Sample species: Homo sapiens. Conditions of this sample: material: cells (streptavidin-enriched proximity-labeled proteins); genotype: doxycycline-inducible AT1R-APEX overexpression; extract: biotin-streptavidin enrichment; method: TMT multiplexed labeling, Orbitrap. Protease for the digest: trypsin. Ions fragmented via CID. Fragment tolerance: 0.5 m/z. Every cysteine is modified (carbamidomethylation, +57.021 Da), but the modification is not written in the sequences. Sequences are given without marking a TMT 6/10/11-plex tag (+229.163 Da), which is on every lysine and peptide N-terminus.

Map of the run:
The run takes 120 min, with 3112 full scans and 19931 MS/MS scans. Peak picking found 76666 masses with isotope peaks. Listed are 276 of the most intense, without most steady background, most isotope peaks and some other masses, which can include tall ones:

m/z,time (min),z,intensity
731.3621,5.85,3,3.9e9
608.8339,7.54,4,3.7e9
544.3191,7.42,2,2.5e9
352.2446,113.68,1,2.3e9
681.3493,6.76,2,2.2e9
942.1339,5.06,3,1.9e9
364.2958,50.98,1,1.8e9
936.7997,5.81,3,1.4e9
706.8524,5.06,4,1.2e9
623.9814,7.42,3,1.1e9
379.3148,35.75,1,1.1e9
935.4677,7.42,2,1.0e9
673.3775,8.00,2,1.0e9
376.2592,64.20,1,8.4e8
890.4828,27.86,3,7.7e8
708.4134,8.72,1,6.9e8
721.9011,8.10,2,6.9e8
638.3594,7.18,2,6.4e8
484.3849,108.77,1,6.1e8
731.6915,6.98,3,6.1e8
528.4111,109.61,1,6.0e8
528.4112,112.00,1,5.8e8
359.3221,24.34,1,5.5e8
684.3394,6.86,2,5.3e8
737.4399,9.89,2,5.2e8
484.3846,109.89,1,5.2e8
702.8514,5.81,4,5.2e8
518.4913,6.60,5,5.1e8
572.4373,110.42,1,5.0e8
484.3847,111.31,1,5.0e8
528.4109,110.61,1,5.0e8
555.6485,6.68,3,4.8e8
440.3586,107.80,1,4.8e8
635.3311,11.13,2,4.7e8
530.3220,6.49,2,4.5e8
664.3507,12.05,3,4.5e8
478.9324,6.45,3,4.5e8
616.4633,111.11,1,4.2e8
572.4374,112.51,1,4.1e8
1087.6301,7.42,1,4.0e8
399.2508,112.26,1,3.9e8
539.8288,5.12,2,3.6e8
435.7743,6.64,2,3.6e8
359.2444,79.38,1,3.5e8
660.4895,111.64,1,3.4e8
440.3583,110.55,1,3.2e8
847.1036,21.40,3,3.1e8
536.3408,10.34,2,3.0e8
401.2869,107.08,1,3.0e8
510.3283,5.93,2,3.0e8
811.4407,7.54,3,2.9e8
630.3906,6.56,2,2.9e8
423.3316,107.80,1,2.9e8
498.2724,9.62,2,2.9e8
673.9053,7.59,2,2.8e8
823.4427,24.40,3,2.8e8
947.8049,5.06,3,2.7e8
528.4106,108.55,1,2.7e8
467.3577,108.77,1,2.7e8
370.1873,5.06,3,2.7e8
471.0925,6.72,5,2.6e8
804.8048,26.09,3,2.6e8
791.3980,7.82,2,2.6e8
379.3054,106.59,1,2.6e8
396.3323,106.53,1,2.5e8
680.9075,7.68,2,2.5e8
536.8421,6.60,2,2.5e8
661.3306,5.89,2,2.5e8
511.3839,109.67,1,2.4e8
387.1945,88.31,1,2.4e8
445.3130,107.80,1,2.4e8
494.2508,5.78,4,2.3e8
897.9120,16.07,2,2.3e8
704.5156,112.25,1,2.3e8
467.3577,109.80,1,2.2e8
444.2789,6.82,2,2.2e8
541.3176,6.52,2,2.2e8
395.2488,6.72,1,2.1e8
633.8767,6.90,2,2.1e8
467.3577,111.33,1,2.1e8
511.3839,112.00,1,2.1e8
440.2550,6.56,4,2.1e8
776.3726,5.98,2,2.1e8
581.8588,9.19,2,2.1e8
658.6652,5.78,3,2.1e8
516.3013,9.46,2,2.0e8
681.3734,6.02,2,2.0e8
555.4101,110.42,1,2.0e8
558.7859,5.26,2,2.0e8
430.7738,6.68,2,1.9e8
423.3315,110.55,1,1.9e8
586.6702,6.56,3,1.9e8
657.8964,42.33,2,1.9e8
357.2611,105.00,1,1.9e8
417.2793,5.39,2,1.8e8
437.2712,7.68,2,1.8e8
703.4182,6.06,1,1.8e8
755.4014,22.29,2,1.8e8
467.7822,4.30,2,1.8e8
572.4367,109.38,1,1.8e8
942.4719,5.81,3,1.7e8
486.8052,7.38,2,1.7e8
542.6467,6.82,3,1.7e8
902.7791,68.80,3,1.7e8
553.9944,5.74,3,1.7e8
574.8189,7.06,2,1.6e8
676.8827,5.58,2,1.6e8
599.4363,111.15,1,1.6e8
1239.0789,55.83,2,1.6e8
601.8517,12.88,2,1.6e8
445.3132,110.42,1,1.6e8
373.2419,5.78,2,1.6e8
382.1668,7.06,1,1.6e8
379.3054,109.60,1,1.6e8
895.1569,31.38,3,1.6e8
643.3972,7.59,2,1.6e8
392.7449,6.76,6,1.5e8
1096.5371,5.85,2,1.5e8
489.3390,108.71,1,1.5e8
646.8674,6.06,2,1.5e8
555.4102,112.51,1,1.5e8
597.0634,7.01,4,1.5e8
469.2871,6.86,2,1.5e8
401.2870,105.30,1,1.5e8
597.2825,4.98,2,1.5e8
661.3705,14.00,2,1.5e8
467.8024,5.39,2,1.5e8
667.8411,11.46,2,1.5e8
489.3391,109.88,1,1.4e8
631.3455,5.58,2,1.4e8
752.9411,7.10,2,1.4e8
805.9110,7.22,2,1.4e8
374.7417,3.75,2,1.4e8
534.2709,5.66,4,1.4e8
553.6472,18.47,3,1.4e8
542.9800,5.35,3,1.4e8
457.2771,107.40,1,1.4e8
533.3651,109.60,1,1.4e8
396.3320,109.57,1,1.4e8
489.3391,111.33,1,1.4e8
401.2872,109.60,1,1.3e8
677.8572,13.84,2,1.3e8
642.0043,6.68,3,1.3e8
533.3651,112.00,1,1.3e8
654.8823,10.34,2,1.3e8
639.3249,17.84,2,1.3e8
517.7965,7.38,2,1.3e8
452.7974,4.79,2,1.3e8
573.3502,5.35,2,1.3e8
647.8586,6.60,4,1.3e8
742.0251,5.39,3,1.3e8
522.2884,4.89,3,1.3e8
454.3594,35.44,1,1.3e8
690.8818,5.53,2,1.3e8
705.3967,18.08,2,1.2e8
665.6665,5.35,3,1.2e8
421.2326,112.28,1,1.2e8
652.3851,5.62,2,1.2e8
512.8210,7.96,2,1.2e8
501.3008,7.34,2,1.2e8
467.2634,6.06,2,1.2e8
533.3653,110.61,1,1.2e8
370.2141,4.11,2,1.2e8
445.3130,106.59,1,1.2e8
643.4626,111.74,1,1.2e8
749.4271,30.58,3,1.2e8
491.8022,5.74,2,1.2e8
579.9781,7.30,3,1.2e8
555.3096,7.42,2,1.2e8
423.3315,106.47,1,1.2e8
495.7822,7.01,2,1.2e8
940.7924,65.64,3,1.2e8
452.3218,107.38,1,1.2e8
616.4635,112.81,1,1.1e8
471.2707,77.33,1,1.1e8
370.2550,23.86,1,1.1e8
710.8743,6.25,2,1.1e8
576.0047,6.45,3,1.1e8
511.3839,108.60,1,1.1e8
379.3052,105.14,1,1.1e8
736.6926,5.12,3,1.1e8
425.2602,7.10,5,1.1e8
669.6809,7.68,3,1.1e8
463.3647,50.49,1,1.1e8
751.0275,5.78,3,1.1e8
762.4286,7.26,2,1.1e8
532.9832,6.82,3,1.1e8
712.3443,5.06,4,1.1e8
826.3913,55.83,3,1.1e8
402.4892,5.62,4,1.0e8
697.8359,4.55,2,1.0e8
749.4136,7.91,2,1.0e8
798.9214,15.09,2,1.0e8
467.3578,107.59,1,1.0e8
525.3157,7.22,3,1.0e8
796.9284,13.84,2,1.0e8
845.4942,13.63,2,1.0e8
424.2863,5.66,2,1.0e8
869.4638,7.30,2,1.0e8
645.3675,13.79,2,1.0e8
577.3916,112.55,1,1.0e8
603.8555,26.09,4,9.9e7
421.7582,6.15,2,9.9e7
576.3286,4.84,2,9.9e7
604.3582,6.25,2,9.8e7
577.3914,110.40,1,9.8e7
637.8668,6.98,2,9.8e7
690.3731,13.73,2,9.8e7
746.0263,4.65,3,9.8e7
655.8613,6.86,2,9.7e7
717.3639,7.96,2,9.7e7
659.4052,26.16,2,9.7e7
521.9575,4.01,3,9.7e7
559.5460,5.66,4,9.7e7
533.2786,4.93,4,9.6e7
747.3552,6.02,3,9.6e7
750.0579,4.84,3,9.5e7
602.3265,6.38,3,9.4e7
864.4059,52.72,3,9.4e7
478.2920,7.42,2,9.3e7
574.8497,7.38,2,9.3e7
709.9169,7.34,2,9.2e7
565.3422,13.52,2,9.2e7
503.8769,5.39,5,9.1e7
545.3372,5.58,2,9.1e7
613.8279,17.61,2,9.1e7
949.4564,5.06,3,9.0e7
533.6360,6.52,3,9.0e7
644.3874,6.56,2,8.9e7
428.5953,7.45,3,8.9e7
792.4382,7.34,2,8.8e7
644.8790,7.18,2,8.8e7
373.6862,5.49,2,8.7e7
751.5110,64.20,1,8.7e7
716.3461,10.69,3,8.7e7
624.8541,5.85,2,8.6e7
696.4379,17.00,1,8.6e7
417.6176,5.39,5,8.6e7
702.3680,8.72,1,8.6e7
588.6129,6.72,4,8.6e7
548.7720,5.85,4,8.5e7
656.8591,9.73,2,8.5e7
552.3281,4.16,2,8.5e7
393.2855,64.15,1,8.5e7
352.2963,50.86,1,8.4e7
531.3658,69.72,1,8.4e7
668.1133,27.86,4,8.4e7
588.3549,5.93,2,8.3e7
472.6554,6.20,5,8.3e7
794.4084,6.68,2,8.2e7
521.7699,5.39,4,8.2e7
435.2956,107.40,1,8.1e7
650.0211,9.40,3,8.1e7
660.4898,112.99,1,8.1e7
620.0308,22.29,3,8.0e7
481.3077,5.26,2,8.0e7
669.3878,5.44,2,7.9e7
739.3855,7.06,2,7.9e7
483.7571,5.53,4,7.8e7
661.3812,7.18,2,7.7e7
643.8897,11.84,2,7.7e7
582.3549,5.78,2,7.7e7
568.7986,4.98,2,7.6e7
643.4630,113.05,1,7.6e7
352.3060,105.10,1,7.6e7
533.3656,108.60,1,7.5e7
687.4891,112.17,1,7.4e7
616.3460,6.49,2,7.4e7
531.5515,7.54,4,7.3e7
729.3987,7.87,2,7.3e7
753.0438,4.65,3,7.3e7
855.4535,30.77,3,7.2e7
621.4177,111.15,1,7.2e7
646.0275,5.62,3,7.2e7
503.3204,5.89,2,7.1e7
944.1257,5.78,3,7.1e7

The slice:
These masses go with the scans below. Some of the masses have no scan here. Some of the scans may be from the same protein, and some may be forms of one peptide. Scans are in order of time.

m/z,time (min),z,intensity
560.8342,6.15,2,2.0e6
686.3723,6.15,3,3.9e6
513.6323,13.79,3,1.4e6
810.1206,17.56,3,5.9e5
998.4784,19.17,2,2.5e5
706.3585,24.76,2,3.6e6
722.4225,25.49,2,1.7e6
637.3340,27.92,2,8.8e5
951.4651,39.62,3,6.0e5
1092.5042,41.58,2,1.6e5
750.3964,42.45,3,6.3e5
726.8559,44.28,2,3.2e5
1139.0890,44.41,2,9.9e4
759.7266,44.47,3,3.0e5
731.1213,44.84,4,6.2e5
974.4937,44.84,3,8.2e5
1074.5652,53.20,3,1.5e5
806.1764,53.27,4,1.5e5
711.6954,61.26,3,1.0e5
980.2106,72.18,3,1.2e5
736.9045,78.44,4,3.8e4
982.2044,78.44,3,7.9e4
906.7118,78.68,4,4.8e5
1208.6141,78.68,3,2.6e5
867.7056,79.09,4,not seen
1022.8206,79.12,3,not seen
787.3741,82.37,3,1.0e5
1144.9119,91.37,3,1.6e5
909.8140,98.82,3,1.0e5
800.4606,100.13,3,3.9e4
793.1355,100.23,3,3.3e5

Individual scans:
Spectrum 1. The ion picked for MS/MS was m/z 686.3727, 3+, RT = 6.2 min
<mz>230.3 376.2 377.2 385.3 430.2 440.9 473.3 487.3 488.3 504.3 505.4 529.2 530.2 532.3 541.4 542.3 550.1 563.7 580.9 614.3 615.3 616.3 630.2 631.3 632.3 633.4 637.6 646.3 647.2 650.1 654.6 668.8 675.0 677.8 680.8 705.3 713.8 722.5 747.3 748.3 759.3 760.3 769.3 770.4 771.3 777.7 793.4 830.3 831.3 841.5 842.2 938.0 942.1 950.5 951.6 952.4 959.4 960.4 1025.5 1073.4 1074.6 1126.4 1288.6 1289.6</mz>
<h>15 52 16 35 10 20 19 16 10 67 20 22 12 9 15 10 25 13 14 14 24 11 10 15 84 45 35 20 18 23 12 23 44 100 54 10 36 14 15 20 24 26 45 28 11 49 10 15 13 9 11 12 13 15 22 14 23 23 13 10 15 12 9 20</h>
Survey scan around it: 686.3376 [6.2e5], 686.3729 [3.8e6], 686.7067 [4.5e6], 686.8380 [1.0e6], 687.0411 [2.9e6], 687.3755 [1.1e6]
Peptide: SLVTEAENSQHQQK
Assignment confidence: 99%
Source protein: Protein 4.1 (EPB41, P11171)
Peaks accounted for:
y_1	376.2
y_1 iso1	377.2
y_4^2	385.3
b_2	430.2
y_2	504.3
y_2 iso1	505.4
b_3	529.2
b_9^2 or y_13^3	580.9
y_8^2 or y_3-H2O	614.3
y_3-NH3	615.3
y_3-NH3 iso1	616.3
b_4	630.2
y_3	632.3
y_3 iso1	633.4
y_9^2	650.1
b_11^2	713.8
b_5	759.3
y_4	769.3
y_4 iso1	770.4
b_12^2	777.7
b_6	830.3
b_13^2	841.5
b_7	959.4
b_10	1288.6

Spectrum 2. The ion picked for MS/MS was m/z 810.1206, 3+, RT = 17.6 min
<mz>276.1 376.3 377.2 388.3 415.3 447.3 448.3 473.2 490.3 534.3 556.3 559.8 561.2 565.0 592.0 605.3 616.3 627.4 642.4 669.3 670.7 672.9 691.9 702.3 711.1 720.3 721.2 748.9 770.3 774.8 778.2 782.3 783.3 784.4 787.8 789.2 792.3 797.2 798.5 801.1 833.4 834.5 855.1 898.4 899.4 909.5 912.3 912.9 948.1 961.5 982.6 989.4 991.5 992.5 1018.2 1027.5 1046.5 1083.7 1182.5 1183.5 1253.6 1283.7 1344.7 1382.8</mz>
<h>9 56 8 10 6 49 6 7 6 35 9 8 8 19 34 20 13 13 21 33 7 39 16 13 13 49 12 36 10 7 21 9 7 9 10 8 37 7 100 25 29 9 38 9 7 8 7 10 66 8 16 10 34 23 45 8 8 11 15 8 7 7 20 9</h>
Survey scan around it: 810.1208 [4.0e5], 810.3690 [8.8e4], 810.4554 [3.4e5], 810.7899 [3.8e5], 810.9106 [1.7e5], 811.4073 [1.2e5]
Peptide: SAPAITQGQVAEGGVLDASAK
Assignment confidence: 99%
Source protein: Protein 4.1 (EPB41, P11171)
Peaks accounted for:
y_1	376.3
y_1 iso1	377.2
b_2	388.3
y_2	447.3
y_2 iso1	448.3
y_3	534.3
b_4	556.3
b_10^2	592.0
y_4	605.3
b_11^2	627.4
b_5	669.3
b_12^2	691.9
y_5-H2O	702.3
y_5	720.3
y_5 iso1	721.2
b_14^2	748.9
b_6	770.3
b_15^2	798.5
y_6	833.4
y_6 iso1	834.5
b_16^2	855.1
b_7	898.4
b_7 iso1	899.4
b_17^2	912.9
b_18^2	948.1
b_19-H2O^2	982.6
y_8	989.4
b_19^2	991.5
b_20-H2O^2	1018.2
b_20^2	1027.5
y_9	1046.5
b_9	1083.7
b_10	1182.5
b_10 iso1	1183.5
b_11	1253.6
b_12	1382.8

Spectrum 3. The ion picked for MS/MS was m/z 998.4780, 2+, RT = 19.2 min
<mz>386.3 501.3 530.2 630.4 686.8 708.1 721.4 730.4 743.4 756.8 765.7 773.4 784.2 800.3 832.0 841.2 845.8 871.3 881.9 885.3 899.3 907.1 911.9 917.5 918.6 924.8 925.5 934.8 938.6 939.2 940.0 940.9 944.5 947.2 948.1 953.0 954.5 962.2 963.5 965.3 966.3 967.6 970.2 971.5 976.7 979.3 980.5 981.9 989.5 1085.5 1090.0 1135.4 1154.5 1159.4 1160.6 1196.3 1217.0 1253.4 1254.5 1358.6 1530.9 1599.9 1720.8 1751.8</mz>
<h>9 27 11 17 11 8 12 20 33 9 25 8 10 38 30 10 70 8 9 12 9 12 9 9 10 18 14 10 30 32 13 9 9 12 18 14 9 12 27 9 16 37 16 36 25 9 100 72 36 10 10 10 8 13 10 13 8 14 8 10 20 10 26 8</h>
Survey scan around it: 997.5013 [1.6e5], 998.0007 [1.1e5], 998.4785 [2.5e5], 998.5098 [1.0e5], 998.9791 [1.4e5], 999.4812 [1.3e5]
Peptide: RDELGPSTCLTACWT
Assignment confidence: 99%
Source protein: Cysteine-rich and transmembrane domain-containing protein 1 (CYSTM1, Q9H1C7)
Peaks accounted for:
b_1	386.3
b_2	501.3
b_3	630.4
b_4	743.4
b_5	800.3
b_13^2	845.8
b_14^2	939.2
precursor-H2O^2	989.5
b_8	1085.5
y_10	1196.3
y_11	1253.4
y_11 iso1	1254.5
b_10	1358.6
b_12	1530.9

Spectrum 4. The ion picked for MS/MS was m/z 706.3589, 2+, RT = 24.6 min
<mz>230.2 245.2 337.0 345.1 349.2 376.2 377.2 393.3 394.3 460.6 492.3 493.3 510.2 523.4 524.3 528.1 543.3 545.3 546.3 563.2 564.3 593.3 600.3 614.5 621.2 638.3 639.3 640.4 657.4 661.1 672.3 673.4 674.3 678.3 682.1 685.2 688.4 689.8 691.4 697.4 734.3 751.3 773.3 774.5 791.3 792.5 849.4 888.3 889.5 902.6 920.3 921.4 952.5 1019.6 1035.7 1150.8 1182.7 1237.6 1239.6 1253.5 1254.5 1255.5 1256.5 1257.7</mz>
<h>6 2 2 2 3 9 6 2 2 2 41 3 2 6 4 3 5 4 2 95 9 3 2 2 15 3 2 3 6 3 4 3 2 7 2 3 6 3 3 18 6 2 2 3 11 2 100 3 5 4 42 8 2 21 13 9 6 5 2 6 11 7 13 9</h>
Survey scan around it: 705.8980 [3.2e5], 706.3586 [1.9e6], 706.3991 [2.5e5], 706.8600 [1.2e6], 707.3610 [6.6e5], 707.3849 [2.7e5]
Peptide: FDELDAVMSR
Assignment confidence: 99%
Source protein: MARVEL domain-containing protein 2 (MARVELD2, Q8N4S9)
Peaks accounted for:
y_2-NH3	245.2
a_1	349.2
y_3-NH3	376.2
y_3	393.3
y_4 or b_2	492.3
y_5-H2O	545.3
y_5	563.2
y_5 iso1	564.3
a_3	593.3
b_3	621.2
y_6	678.3
precursor-H2O^2	697.4
b_4	734.3
y_7-H2O	773.3
y_7-NH3	774.5
y_7	791.3
y_7 iso1	792.5
b_5	849.4
y_8	920.3
y_8 iso1	921.4
b_7	1019.6
y_9	1035.7
b_8	1150.8
b_9	1237.6

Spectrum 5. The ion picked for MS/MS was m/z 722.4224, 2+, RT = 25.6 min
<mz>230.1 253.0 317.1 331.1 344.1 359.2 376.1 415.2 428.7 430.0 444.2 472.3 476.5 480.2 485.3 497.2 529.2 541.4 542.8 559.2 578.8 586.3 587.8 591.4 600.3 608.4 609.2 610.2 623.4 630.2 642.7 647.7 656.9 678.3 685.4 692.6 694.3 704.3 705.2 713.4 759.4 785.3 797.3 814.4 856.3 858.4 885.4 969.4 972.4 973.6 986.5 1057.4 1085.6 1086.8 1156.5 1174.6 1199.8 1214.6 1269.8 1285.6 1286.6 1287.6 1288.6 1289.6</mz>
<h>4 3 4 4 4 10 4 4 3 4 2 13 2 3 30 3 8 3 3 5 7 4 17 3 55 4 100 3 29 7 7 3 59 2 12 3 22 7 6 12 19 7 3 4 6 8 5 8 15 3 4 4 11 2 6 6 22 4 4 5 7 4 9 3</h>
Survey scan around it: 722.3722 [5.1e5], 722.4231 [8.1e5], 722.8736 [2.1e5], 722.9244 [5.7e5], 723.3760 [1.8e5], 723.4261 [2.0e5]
Peptide: ELSAEVQAVLR
Assignment confidence: 99%
Source protein: MARVEL domain-containing protein 2 (MARVELD2, Q8N4S9)
Peaks accounted for:
a_1	331.1
b_1	359.2
a_2	444.2
b_2	472.3
b_3-H2O	541.4
b_3	559.2
y_5	586.3
b_4	630.2
y_6	685.4
precursor-H2O^2	713.4
b_5	759.4
y_7	814.4
b_6	858.4
y_8	885.4
b_7-NH3	969.4
y_9	972.4
y_9 iso1	973.6
b_7	986.5
b_8	1057.4
y_10	1085.6
b_9	1156.5
b_10	1269.8

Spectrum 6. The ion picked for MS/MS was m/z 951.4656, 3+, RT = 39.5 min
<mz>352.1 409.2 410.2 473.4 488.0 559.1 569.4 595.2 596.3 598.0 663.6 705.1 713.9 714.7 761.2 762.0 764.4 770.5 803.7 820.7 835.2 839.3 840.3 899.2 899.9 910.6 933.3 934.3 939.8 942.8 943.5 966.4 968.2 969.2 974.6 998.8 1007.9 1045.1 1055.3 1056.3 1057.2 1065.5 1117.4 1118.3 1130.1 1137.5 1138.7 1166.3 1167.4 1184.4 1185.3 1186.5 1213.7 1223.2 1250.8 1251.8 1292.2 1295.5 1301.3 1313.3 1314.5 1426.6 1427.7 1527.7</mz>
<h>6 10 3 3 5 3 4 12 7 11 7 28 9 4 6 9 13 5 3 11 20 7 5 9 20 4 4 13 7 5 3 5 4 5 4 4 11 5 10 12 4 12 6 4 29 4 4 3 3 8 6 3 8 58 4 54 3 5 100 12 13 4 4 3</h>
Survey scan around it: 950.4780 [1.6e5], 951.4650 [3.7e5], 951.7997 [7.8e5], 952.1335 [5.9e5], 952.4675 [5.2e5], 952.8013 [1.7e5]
Peptide: VHGQLPLYGMTIEESEDEWGVPH
Assignment confidence: 99%
Source protein: FERM, ARHGEF and pleckstrin domain-containing protein 1 (FARP1, Q9Y4F1)
Peaks accounted for:
y_3	352.1
y_4	409.2
y_4 iso1	410.2
b_8^2	569.4
y_5	595.2
b_9^2	598.0
b_11^2 or y_12^2	713.9
b_5 or y_13^2	764.4
b_12^2	770.5
b_13^2	835.2
y_7	839.3
b_14^2	899.9
y_16^2	939.8
b_15^2	942.8
y_8	968.2
b_7	974.6
b_16^2	1007.9
y_9	1055.3
b_17-H2O^2 or b_17-NH3^2	1056.3
b_17^2	1065.5
b_8	1137.5
y_10-H2O	1166.3
y_10-H2O iso1	1167.4
y_10	1184.4
y_10 iso1	1185.3
b_19-H2O^2	1213.7
y_11	1313.3
b_11	1426.6
y_13	1527.7

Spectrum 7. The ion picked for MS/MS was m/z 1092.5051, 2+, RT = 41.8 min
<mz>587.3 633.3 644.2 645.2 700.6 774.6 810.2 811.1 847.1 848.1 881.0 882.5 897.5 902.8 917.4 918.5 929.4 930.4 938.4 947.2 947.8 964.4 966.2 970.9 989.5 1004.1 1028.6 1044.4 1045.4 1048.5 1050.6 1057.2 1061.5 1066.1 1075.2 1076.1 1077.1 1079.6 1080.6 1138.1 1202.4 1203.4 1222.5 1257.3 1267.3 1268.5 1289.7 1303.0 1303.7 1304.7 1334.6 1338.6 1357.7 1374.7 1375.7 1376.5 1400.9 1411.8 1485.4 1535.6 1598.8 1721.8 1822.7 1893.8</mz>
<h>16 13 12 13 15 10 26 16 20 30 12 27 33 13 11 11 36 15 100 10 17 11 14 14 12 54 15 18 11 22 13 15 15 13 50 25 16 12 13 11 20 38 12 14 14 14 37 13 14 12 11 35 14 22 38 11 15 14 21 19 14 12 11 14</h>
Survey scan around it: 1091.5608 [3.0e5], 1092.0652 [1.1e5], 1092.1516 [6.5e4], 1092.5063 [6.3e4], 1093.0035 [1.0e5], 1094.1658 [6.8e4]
Peptide: DELGPSTCLTACWTALC
Assignment confidence: 70%
Source protein: Cysteine-rich and transmembrane domain-containing protein 1 (CYSTM1, Q9H1C7), if the peptide is right
Peaks accounted for:
b_3	587.3
b_4	644.2
y_6	810.2
y_6 iso1	811.1
b_7	929.4
b_7 iso1	930.4
y_8-H2O	964.4
b_9	1202.4
b_10	1303.7
b_10 iso1	1304.7
b_11	1374.7

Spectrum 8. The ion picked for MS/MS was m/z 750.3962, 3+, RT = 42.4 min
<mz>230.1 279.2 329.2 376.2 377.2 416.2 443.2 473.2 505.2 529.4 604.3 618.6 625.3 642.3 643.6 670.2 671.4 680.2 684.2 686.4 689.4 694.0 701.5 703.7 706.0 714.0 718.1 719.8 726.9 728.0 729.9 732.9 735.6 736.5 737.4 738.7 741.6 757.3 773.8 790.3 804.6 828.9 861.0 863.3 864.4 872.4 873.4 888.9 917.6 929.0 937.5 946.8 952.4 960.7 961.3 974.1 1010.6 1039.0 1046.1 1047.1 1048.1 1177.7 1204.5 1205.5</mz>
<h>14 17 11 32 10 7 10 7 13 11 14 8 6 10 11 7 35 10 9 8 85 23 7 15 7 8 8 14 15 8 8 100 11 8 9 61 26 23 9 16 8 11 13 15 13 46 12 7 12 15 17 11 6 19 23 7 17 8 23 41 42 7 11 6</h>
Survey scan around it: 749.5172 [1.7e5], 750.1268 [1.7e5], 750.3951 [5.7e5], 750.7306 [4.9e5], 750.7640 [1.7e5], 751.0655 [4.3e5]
Peptide: VSLLDDTVYECVVEK, carrying a sodium ion in place of a proton (+21.982 Da) at an undetermined site
Assignment confidence: 90%
Source protein: Protein 4.1 (EPB41, P11171)
Peaks accounted for:
b_1	329.2
y_1	376.2
y_1 iso1	377.2
b_2	416.2
y_2	505.2
b_3	529.4
y_3	604.3
b_9^2	618.6
b_4	642.3
y_4-NH3	686.4
y_9^2	689.4
b_10^2	694.0
b_5	757.3
b_11^2	773.8
y_11^2	804.6
y_12^2	861.0
y_5	863.3
b_6	872.4
b_6 iso1	873.4
y_13^2	917.6
b_14^2	937.5
y_14^2	961.3
y_7	1177.7

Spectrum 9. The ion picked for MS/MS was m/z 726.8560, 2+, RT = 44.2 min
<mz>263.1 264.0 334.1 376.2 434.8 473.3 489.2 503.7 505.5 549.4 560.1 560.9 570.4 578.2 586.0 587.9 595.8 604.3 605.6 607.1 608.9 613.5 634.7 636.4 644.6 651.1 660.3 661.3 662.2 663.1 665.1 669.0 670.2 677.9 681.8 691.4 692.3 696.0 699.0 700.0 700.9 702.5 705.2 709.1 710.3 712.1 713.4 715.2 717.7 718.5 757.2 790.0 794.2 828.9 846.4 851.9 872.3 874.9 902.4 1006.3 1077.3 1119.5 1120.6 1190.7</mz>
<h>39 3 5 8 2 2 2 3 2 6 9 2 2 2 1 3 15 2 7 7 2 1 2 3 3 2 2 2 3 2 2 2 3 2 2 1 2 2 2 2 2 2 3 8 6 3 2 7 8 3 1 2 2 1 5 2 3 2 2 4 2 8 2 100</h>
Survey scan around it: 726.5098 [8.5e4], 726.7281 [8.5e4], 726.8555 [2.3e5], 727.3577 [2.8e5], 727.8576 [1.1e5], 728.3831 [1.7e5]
Peptide: FDGNPDMLAPF
Assignment confidence: 99%
Source protein: Retrotransposon-derived protein PEG10 (PEG10, Q86TG7)
Peaks accounted for:
y_2	263.1
y_3	334.1
b_3	549.4
b_7	1006.3
b_8	1119.5
b_8 iso1	1120.6
b_9	1190.7

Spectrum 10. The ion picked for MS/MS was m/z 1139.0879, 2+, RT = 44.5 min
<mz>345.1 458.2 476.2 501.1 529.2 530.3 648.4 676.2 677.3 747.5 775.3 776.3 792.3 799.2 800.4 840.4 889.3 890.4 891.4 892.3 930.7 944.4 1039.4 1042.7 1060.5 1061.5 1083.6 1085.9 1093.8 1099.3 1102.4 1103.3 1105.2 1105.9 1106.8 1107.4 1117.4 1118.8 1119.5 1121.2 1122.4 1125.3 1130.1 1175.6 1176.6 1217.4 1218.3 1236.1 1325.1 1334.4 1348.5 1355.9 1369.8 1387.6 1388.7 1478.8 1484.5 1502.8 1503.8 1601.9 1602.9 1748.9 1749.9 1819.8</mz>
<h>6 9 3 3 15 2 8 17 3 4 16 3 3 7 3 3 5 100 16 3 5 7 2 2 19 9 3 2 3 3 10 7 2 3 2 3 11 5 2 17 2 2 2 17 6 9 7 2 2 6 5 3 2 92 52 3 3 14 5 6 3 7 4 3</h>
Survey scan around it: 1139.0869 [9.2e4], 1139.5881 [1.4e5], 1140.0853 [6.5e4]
Peptide: DLAFVDPDDCTPLLTVTR
Assignment confidence: 99%
Source protein: Metal transporter CNNM1 (CNNM1, Q9NRU3)
Peaks accounted for:
b_1	345.1
b_2	458.2
y_4	476.2
a_3	501.1
b_3	529.2
b_3 iso1	530.3
a_4	648.4
b_4	676.2
b_4 iso1	677.3
a_5	747.5
b_5	775.3
b_5 iso1	776.3
y_7	799.2
y_7 iso1	800.4
b_6	890.4
b_6 iso1	891.4
y_9	1060.5
y_9 iso1	1061.5
b_8	1102.4
b_8 iso1	1103.3
precursor-H2O^2	1130.1
y_10	1175.6
y_10 iso1	1176.6
b_9	1217.4
b_9 iso1	1218.3
y_12	1387.6
y_12 iso1	1388.7
y_13-H2O	1484.5
y_13	1502.8
y_13 iso1	1503.8
y_14	1601.9
y_14 iso1	1602.9
y_15	1748.9
y_15 iso1	1749.9
y_16	1819.8

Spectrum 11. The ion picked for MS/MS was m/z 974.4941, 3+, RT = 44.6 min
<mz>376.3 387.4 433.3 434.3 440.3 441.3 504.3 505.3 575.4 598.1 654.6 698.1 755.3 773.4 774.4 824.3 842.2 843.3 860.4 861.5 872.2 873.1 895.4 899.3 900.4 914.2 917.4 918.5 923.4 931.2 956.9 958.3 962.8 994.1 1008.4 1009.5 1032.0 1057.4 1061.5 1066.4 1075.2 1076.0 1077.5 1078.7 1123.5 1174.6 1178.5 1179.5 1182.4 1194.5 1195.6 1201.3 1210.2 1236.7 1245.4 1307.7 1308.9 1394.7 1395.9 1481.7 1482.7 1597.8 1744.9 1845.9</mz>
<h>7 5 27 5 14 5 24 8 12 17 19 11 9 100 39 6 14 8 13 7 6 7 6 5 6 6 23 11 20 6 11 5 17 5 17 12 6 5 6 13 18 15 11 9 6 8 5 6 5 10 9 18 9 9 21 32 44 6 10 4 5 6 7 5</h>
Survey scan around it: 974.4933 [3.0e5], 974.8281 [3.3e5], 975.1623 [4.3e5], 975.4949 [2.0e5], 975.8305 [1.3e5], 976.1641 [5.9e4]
Peptide: PIGPDDAIDALSSDFTCGSPTAAGK
Assignment confidence: 99%
Source protein: Calpastatin (CAST, P20810)
Peaks accounted for:
y_1	376.3
y_6^2	387.4
y_2	433.3
y_2 iso1	434.3
b_2	440.3
b_2 iso1	441.3
y_3	504.3
y_3 iso1	505.3
y_4	575.4
b_12^2	698.1
y_13-H2O^2 or y_6-H2O	755.3
y_6	773.4
y_6 iso1	774.4
b_6	824.3
y_7	860.4
y_7 iso1	861.5
b_7	895.4
y_8	917.4
y_8 iso1	918.5
b_16^2	923.4
b_17-H2O^2	994.1
b_8	1008.4
b_8 iso1	1009.5
b_18^2	1032.0
b_19-H2O^2 or b_19-NH3^2	1066.4
b_19^2	1075.2
y_9	1077.5
b_9	1123.5
y_10	1178.5
b_10	1194.5
b_10 iso1	1195.6
b_23^2	1245.4
b_11	1307.7
b_12	1394.7
b_13	1481.7

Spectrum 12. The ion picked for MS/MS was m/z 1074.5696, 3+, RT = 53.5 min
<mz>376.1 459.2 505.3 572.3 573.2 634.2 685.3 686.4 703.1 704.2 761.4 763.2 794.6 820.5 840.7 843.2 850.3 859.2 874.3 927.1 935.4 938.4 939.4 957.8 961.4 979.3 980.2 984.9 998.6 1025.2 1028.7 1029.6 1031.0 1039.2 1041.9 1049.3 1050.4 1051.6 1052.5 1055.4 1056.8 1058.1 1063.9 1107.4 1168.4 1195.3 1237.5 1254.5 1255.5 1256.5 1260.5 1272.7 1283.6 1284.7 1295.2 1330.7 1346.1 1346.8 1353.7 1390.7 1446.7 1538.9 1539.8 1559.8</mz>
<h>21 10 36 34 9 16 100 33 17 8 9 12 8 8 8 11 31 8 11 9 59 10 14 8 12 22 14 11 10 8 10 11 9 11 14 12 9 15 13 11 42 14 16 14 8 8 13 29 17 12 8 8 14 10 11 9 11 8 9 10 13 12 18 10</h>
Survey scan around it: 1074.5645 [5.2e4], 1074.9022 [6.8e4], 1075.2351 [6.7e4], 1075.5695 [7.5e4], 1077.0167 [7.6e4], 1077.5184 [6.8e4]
Peptide: ASAILPGVLGSETLSNEVFQESEEEK
Assignment confidence: 99%
Source protein: Protein Niban 1 (NIBAN1, Q9BZQ8)
Peaks accounted for:
y_1	376.1
b_3	459.2
y_2	505.3
b_4	572.3
b_4 iso1	573.2
y_3	634.2
b_5	685.3
b_5 iso1	686.4
y_4	763.2
y_5	850.3
b_17^2	935.4
b_8	938.4
y_6-H2O	961.4
y_6	979.3
y_6 iso1	980.2
b_18^2	984.9
b_9	1051.6
b_19^2	1058.1
y_7	1107.4
y_8-NH3	1237.5
y_8	1254.5
y_8 iso1	1255.5
y_9	1353.7
b_14	1538.9

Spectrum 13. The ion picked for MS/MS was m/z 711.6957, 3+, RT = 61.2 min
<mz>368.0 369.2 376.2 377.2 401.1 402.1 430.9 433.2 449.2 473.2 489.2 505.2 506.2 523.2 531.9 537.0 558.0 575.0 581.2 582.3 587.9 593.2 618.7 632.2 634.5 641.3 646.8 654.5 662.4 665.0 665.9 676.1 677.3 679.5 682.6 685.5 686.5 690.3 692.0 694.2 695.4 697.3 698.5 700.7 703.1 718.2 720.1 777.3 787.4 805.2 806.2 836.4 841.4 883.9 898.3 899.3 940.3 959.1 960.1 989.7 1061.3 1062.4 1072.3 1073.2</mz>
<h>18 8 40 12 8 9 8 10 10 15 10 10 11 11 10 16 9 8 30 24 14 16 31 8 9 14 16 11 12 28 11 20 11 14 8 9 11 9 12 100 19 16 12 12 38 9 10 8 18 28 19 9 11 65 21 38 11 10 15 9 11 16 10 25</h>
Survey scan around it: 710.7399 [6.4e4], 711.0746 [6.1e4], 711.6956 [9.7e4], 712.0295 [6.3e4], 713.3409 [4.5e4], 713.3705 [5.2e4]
Peptide: EDDESPGLYGFLNVIVH
Assignment confidence: 99%
Source protein: Breakpoint cluster region protein (BCR, P11274)
Peaks accounted for:
y_3	368.0
y_5	581.2
y_10^2	587.9
b_9^2	618.7
b_10^2	646.8
y_6	694.2
y_6 iso1	695.4
b_4	718.2
b_5	805.2
b_5 iso1	806.2
y_7	841.4
b_14^2	883.9
y_8	898.3
b_8	1072.3

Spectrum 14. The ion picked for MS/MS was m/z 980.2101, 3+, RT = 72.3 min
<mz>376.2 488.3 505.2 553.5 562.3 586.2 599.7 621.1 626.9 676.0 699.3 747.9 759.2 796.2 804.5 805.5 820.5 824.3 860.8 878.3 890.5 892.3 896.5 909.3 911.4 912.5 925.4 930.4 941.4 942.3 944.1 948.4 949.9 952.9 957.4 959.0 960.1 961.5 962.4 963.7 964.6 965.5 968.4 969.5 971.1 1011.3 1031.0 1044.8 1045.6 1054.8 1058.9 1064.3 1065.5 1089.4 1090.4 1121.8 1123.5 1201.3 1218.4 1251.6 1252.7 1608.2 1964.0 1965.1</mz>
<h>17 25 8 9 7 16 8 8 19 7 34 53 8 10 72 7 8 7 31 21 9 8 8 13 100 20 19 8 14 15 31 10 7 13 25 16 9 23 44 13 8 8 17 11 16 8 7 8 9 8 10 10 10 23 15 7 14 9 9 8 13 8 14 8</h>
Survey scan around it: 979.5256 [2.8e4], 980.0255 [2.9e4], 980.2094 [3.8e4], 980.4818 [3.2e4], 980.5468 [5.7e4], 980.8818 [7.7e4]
Peptide: QEVLPLTLELEILENPPEEM[Oxidation]K
Assignment confidence: 99%
Source protein: Eukaryotic translation initiation factor 4 gamma 3 (EIF4G3, O43432)
Peaks accounted for:
y_1	376.2
y_6^2	488.3
y_2-H2O	505.2
b_8^2	562.3
b_3	586.2
b_9^2	626.9
b_4	699.3
b_11^2	747.9
b_5	796.2
b_12^2	804.5
b_13^2	860.8
y_5	878.3
b_6-NH3	892.3
b_6	909.3
b_14^2	925.4
y_6-H2O	957.4
b_16^2	1031.0
y_7	1089.4
y_7 iso1	1090.4
b_8	1123.5
y_8	1218.4
b_9	1252.7
b_15	1964.0
b_15 iso1	1965.1

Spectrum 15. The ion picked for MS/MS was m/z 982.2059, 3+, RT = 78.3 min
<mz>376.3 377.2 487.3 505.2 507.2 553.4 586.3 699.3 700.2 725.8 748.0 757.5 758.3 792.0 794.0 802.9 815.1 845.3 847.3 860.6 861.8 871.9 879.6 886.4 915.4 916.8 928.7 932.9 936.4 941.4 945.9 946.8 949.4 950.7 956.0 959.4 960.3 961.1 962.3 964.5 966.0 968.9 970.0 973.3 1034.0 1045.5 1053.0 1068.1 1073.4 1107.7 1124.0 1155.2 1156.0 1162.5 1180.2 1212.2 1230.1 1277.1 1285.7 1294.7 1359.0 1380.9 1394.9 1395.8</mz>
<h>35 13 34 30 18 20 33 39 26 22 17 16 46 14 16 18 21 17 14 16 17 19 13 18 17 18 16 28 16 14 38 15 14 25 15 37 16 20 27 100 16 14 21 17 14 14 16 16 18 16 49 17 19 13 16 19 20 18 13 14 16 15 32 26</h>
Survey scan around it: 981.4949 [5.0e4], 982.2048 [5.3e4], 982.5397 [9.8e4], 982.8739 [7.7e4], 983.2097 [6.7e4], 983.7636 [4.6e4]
Compared with scan 14, the neutral mass is about 5.99 Da heavier. The peaks in common include that scan's b_3, b_4, b_11^2 and y_1.
Peptide: QEVLPLTLELEILENPPEEMK + a sodium ion in place of a proton (+21.982 Da) (site open)
Assignment confidence: 90%
Source protein: Eukaryotic translation initiation factor 4 gamma 3 (EIF4G3, O43432)
Peaks accounted for:
y_1	376.3
y_1 iso1	377.2
b_2	487.3
y_2	507.2
b_3	586.3
b_4	699.3
y_10^2	725.8
b_11^2	748.0
y_12^2	847.3
b_14^2	936.4
y_6-H2O	941.4
y_6	959.4
y_6 iso1	960.3
y_7	1073.4
y_17^2	1124.0
b_18^2	1155.2
y_18^2	1180.2
y_19^2	1230.1
y_20^2	1294.7

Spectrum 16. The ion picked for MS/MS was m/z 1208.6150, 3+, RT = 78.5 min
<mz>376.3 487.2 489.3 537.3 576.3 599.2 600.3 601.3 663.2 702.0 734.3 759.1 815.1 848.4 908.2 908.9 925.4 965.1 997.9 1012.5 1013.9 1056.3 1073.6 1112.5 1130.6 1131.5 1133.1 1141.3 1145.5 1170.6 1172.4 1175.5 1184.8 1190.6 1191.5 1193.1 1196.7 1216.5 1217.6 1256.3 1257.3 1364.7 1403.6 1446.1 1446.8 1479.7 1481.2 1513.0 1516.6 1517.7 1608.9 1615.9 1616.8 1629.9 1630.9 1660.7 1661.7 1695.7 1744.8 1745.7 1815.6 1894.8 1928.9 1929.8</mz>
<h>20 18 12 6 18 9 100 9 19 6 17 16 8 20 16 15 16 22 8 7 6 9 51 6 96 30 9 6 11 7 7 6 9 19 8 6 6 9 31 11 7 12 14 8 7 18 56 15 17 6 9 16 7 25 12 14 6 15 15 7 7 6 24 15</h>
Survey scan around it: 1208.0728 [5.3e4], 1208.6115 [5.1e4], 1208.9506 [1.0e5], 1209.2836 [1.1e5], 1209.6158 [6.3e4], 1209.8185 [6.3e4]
Peptide: EQLPPMSEDFLLDALSEDFSGPQNASSLK
Assignment confidence: 99%
Source protein: Calpastatin (CAST, P20810)
Peaks accounted for:
y_1	376.3
b_2	487.2
y_2	489.3
y_8^2	537.3
y_3	576.3
b_3	600.3
b_3 iso1	601.3
y_4	663.2
y_5	734.3
y_6	848.4
b_14^2	908.9
b_6	925.4
b_15^2	965.1
y_17^2	997.9
b_7	1012.5
y_8	1073.6
y_9-H2O	1112.5
y_9	1130.6
y_9 iso1	1131.5
y_20-H2O^2	1175.5
y_20^2	1184.8
y_10	1217.6
y_11	1364.7
b_10	1403.6
b_24^2	1446.1
y_12	1479.7
b_25^2	1481.2
y_26^2	1513.0
b_11	1516.6
b_11 iso1	1517.7
y_13	1608.9
b_28-H2O^2	1615.9
y_14	1695.7
b_13	1744.8
b_13 iso1	1745.7
b_15	1928.9
b_15 iso1	1929.8

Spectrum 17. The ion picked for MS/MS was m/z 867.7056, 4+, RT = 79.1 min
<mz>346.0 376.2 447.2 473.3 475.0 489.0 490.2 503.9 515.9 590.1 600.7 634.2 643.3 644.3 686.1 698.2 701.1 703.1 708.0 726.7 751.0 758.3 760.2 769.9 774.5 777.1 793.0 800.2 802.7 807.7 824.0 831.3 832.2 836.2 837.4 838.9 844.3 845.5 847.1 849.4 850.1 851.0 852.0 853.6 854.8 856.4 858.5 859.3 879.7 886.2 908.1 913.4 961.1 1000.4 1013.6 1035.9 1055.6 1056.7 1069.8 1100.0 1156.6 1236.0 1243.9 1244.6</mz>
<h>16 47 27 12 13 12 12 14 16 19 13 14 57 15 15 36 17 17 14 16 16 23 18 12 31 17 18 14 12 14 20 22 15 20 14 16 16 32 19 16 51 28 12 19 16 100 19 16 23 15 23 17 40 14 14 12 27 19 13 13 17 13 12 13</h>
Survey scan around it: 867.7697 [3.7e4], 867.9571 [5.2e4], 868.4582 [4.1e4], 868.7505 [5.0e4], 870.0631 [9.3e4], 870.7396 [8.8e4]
Peptide: ELPEPLFTDEFYPNFAEGIALSDPVAK
Assignment confidence: 99%
Source protein: Breakpoint cluster region protein (BCR, P11274)
Peaks accounted for:
y_1	376.2
y_2	447.2
y_4	643.3
y_4 iso1	644.3
b_4	698.2
y_5	758.3
y_6	845.5
y_15^2	879.7
y_16^2	961.1
b_7	1055.6
b_7 iso1	1056.7
b_8 or y_19^2	1156.6

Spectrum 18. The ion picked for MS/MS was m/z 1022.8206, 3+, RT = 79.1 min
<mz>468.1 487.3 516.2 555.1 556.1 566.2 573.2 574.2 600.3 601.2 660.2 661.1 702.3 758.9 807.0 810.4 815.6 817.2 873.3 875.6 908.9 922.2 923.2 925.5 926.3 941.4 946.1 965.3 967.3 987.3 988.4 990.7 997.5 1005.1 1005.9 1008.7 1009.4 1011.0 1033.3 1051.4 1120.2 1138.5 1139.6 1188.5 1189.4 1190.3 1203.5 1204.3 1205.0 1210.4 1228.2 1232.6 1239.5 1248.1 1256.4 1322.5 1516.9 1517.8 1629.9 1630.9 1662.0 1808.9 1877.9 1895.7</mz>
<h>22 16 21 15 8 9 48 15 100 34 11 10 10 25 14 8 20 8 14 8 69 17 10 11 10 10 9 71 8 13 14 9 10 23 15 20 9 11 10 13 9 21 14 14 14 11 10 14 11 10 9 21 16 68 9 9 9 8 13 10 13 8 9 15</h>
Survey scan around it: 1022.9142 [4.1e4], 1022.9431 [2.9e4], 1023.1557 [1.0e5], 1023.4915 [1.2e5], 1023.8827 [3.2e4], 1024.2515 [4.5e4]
Relative to scan 16, the neutral mass is about 557.38 Da lighter. The peaks in common include that scan's b_2, b_3, b_6, b_14^2 and b_15^2. Moved by the same mass: that scan's y_8 to 516.2 (y_5 here), y_9 to 573.2 (y_6 here), y_10 to 660.2 (y_7 here), y_12 to 922.2 (y_9 here), y_13 to 1051.4 (y_10 here).
Peptide: EQLPPMSEDFLLDALSEDFSGPQNAS
Assignment confidence: 99%
Source protein: Calpastatin (CAST, P20810)
Peaks accounted for:
b_2	487.3
y_5	516.2
y_6-H2O	555.1
y_6	573.2
y_6 iso1	574.2
b_3	600.3
b_3 iso1	601.2
y_7	660.2
b_14^2	908.9
y_9	922.2
y_9 iso1	923.2
b_6	925.5
b_15^2	965.3
b_16^2	1008.7
y_10-H2O	1033.3
y_10	1051.4
y_11	1138.5
y_11 iso1	1139.6
b_19^2	1204.3
b_9-NH3	1239.5
b_20^2	1248.1
y_13	1322.5
b_12	1629.9
b_12 iso1	1630.9

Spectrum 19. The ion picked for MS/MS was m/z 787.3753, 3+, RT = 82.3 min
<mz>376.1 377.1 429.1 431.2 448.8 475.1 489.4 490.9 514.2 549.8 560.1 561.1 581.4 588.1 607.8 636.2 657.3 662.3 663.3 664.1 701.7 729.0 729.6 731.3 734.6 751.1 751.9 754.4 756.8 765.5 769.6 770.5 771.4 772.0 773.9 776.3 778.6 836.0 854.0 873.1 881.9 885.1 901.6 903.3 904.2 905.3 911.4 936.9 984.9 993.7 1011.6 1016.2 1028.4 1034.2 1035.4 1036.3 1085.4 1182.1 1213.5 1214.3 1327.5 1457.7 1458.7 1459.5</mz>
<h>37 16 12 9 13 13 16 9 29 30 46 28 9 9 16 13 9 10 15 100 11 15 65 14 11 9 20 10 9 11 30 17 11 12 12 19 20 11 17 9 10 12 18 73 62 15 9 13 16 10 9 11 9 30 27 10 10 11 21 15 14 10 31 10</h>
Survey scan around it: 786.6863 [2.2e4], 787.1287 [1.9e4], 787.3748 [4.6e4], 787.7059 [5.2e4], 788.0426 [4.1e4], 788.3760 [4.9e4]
Peptide: YGIGYLMADIMPDMPESDL
Assignment confidence: 60%
Source protein: Sodium-dependent neutral amino acid transporter B(0)AT2 (SLC6A15, Q9H2J7), if the peptide is right
Peaks accounted for:
y_5	560.1
b_10^2	664.1
b_11^2	729.6
y_8	903.3
y_9	1034.2
b_9	1213.5
b_9 iso1	1214.3
b_11	1457.7

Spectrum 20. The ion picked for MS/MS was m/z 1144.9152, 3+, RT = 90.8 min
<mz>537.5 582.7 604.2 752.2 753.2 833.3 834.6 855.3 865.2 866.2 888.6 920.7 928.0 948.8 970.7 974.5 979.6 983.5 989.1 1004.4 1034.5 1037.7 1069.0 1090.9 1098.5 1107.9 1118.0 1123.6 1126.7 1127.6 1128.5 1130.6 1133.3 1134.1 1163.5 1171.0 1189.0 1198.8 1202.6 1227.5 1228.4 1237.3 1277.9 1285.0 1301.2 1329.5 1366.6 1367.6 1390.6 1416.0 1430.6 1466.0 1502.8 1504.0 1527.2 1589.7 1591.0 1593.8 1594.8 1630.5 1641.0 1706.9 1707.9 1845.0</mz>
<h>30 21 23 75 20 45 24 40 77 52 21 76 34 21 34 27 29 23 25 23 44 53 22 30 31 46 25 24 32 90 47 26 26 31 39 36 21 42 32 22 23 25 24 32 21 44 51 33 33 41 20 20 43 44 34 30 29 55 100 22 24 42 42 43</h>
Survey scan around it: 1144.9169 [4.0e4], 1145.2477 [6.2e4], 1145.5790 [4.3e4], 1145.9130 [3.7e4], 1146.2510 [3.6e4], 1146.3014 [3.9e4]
Peptide: LTCNDTSAALLISHIVQSEIGDFDEALDR
Assignment confidence: 90%
Source protein: FERM, ARHGEF and pleckstrin domain-containing protein 1 (FARP1, Q9Y4F1)
Peaks accounted for:
b_3	604.2
b_5	833.3
y_7	865.2
y_7 iso1	866.2
b_15^2	920.7
b_7-NH3	1004.4
b_17^2	1034.5
y_9	1037.7
b_18-NH3^2 or b_18-H2O^2	1069.0
b_19-H2O^2	1133.3
b_9	1163.5
y_21^2	1171.0
b_20^2	1198.8
b_21^2	1227.5
b_22^2	1285.0
y_12	1366.6
y_12 iso1	1367.6
b_24^2	1416.0
b_12	1502.8
b_12 iso1	1504.0
b_13	1589.7
y_14	1593.8
y_15	1706.9
y_15 iso1	1707.9

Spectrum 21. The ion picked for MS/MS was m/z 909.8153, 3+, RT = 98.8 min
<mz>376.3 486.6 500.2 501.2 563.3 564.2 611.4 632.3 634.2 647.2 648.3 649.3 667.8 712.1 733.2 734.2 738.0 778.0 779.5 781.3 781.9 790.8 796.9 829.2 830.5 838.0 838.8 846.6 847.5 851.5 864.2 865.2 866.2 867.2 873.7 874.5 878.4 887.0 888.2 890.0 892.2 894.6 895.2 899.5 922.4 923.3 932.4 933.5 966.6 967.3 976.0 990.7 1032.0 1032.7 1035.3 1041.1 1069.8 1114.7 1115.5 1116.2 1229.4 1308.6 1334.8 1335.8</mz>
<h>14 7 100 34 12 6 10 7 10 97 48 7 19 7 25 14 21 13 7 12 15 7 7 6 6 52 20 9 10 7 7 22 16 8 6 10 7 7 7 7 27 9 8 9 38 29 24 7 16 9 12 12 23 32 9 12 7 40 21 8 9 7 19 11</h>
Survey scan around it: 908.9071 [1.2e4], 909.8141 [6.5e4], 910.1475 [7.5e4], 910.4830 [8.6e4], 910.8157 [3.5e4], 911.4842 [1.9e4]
Peptide: YAVAVGSLCALSASLLGSMFPMPR
Assignment confidence: 99%
Source protein: High affinity cationic amino acid transporter 1 (SLC7A1, P30825)
Peaks accounted for:
y_4	500.2
y_4 iso1	501.2
b_3	563.3
b_10^2	611.4
b_4	634.2
y_5	647.2
y_5 iso1	648.3
b_5	733.2
b_5 iso1	734.2
b_13-H2O^2	738.0
b_15-H2O^2	838.0
y_7	865.2
b_16-H2O^2	894.6
y_8	922.4
y_8 iso1	923.3
b_17^2	932.4
b_18-H2O^2	966.6
b_18^2	976.0
b_8	990.7
b_19-H2O^2	1032.0
y_9	1035.3
b_19^2	1041.1
b_20^2	1114.7
b_11	1334.8
b_11 iso1	1335.8

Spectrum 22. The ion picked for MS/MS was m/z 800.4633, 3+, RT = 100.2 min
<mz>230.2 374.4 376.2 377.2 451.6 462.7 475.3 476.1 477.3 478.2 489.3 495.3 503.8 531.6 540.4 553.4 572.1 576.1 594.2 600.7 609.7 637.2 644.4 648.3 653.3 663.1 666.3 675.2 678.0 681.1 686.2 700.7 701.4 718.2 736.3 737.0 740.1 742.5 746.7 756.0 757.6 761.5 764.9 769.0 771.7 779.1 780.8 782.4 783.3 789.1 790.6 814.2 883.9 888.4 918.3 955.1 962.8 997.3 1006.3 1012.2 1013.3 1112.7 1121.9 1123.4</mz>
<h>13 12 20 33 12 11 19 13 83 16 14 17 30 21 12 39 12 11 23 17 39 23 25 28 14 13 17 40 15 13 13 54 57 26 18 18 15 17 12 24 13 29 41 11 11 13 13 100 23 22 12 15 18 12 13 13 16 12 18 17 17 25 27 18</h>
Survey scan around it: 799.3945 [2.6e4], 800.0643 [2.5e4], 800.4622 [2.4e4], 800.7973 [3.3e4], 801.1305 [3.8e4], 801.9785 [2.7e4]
Peptide: FVTAIWNLLVTTGQEVK and a sodium ion in place of a proton (+21.982 Da), position not fixed by the fragments
Assignment confidence: 90%
Source protein: Exportin-2 (CSE1L, P55060)
Peaks accounted for:
y_1	376.2
b_1	377.2
y_2	475.3
b_9^2	644.4
b_4	648.3
b_5	761.5
y_15^2 or b_15^2	962.8
y_16^2	1012.2
y_7	1013.3
y_8	1112.7

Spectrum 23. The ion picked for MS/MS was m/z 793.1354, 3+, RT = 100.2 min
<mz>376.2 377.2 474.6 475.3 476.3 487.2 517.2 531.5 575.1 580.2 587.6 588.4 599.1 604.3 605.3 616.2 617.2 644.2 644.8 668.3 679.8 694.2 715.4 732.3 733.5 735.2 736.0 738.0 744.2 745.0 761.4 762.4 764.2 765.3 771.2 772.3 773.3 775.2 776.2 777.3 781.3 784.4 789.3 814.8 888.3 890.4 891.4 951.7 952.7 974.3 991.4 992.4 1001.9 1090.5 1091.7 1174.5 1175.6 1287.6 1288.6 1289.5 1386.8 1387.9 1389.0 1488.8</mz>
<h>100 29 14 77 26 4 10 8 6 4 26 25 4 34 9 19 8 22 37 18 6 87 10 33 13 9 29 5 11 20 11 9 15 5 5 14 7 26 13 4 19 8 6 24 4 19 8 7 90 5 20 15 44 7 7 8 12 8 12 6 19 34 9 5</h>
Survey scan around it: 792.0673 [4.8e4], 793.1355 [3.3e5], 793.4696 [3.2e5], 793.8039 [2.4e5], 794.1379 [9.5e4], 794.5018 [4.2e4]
Compared with scan 22, this peptide measures about 21.98 Da lighter. Shared peaks include scan 22's b_5, b_9^2, y_1 and y_2. Shifted by that mass: scan 22's y_7 to 991.4, y_8 to 1090.5.
Peptide: FVTAIWNLLVTTGQEVK
Assignment confidence: 99%
Source protein: Exportin-2 (CSE1L, P55060)
Peaks accounted for:
y_1	376.2
y_2	475.3
y_3	604.3
y_3 iso1	605.3
b_9^2	644.8
b_10^2	694.2
y_4-NH3	715.4
y_4	732.3
y_4 iso1	733.5
b_5	761.4
y_5-NH3	772.3
y_5-NH3 iso1	773.3
y_5	789.3
y_6	890.4
y_6 iso1	891.4
y_15^2	951.7
y_7	991.4
y_7 iso1	992.4
b_16^2	1001.9
y_8	1090.5
b_8	1174.5
b_9	1287.6
b_10	1386.8

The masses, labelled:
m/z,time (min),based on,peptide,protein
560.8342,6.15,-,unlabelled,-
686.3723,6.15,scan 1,SLVTEAENSQHQQK,EPB41
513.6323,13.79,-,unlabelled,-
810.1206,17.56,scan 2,SAPAITQGQVAEGGVLDASAK,EPB41
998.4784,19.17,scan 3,RDELGPSTCLTACWT,CYSTM1
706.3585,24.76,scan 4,FDELDAVMSR,MARVELD2
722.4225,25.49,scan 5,ELSAEVQAVLR,MARVELD2
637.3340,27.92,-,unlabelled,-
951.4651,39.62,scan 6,VHGQLPLYGMTIEESEDEWGVPH,FARP1
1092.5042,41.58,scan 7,DELGPSTCLTACWTALC (uncertain),"CYSTM1, if the peptide is right"
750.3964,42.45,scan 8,VSLLDDTVYECVVEK with a sodium ion in place of a proton (+21.982 Da) (unlocalised),EPB41
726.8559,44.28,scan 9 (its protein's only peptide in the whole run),FDGNPDMLAPF,PEG10 (rests on one peptide)
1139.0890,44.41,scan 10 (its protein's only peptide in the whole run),DLAFVDPDDCTPLLTVTR,CNNM1 (rests on one peptide)
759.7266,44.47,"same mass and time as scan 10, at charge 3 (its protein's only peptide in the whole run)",DLAFVDPDDCTPLLTVTR,CNNM1 (rests on one peptide)
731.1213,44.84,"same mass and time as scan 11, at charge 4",PIGPDDAIDALSSDFTCGSPTAAGK,CAST
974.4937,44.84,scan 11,PIGPDDAIDALSSDFTCGSPTAAGK,CAST
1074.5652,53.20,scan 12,ASAILPGVLGSETLSNEVFQESEEEK,NIBAN1
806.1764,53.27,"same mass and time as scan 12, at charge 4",ASAILPGVLGSETLSNEVFQESEEEK,NIBAN1
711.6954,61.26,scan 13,EDDESPGLYGFLNVIVH,BCR
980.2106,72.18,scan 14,QEVLPLTLELEILENPPEEM[Oxidation]K,EIF4G3
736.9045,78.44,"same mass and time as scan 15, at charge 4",QEVLPLTLELEILENPPEEMK with a sodium ion in place of a proton (+21.982 Da); the site is not settled,EIF4G3
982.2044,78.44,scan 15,QEVLPLTLELEILENPPEEMK + a sodium ion in place of a proton (+21.982 Da) (site open),EIF4G3
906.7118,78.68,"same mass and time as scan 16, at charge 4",EQLPPMSEDFLLDALSEDFSGPQNASSLK,CAST
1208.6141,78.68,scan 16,EQLPPMSEDFLLDALSEDFSGPQNASSLK,CAST
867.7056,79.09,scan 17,ELPEPLFTDEFYPNFAEGIALSDPVAK,BCR
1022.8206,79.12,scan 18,EQLPPMSEDFLLDALSEDFSGPQNAS,CAST
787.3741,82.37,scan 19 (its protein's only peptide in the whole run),YGIGYLMADIMPDMPESDL (uncertain),"SLC6A15, if the peptide is right (rests on one peptide)"
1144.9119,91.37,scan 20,LTCNDTSAALLISHIVQSEIGDFDEALDR,FARP1
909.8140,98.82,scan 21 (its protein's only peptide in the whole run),YAVAVGSLCALSASLLGSMFPMPR,SLC7A1 (rests on one peptide)
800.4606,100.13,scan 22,"FVTAIWNLLVTTGQEVK, carrying a sodium ion in place of a proton (+21.982 Da) at an undetermined site",CSE1L
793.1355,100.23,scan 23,FVTAIWNLLVTTGQEVK,CSE1L

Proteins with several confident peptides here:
- Scans 1, 2 and 8: 3 peptides of Protein 4.1 (EPB41, P11171). These scans cover residues 6-19, 214-228 and 560-580 of its 864 residues.
- Scans 4 and 5: 2 peptides of MARVEL domain-containing protein 2 (MARVELD2, Q8N4S9). These scans cover residues 471-481 and 483-492 of its 558 residues.
- Scans 6 and 20: 2 peptides of FERM, ARHGEF and pleckstrin domain-containing protein 1 (FARP1, Q9Y4F1). These scans cover residues 149-177 and 801-823 of its 1045 residues.
- Scans 11, 16 and 18: 3 peptides of Calpastatin (CAST, P20810). These scans cover residues 225-249 and 501-529 of its 708 residues.
- Scans 13 and 17: 2 peptides of Breakpoint cluster region protein (BCR, P11274). These scans cover residues 902-918 and 1134-1160 of its 1271 residues.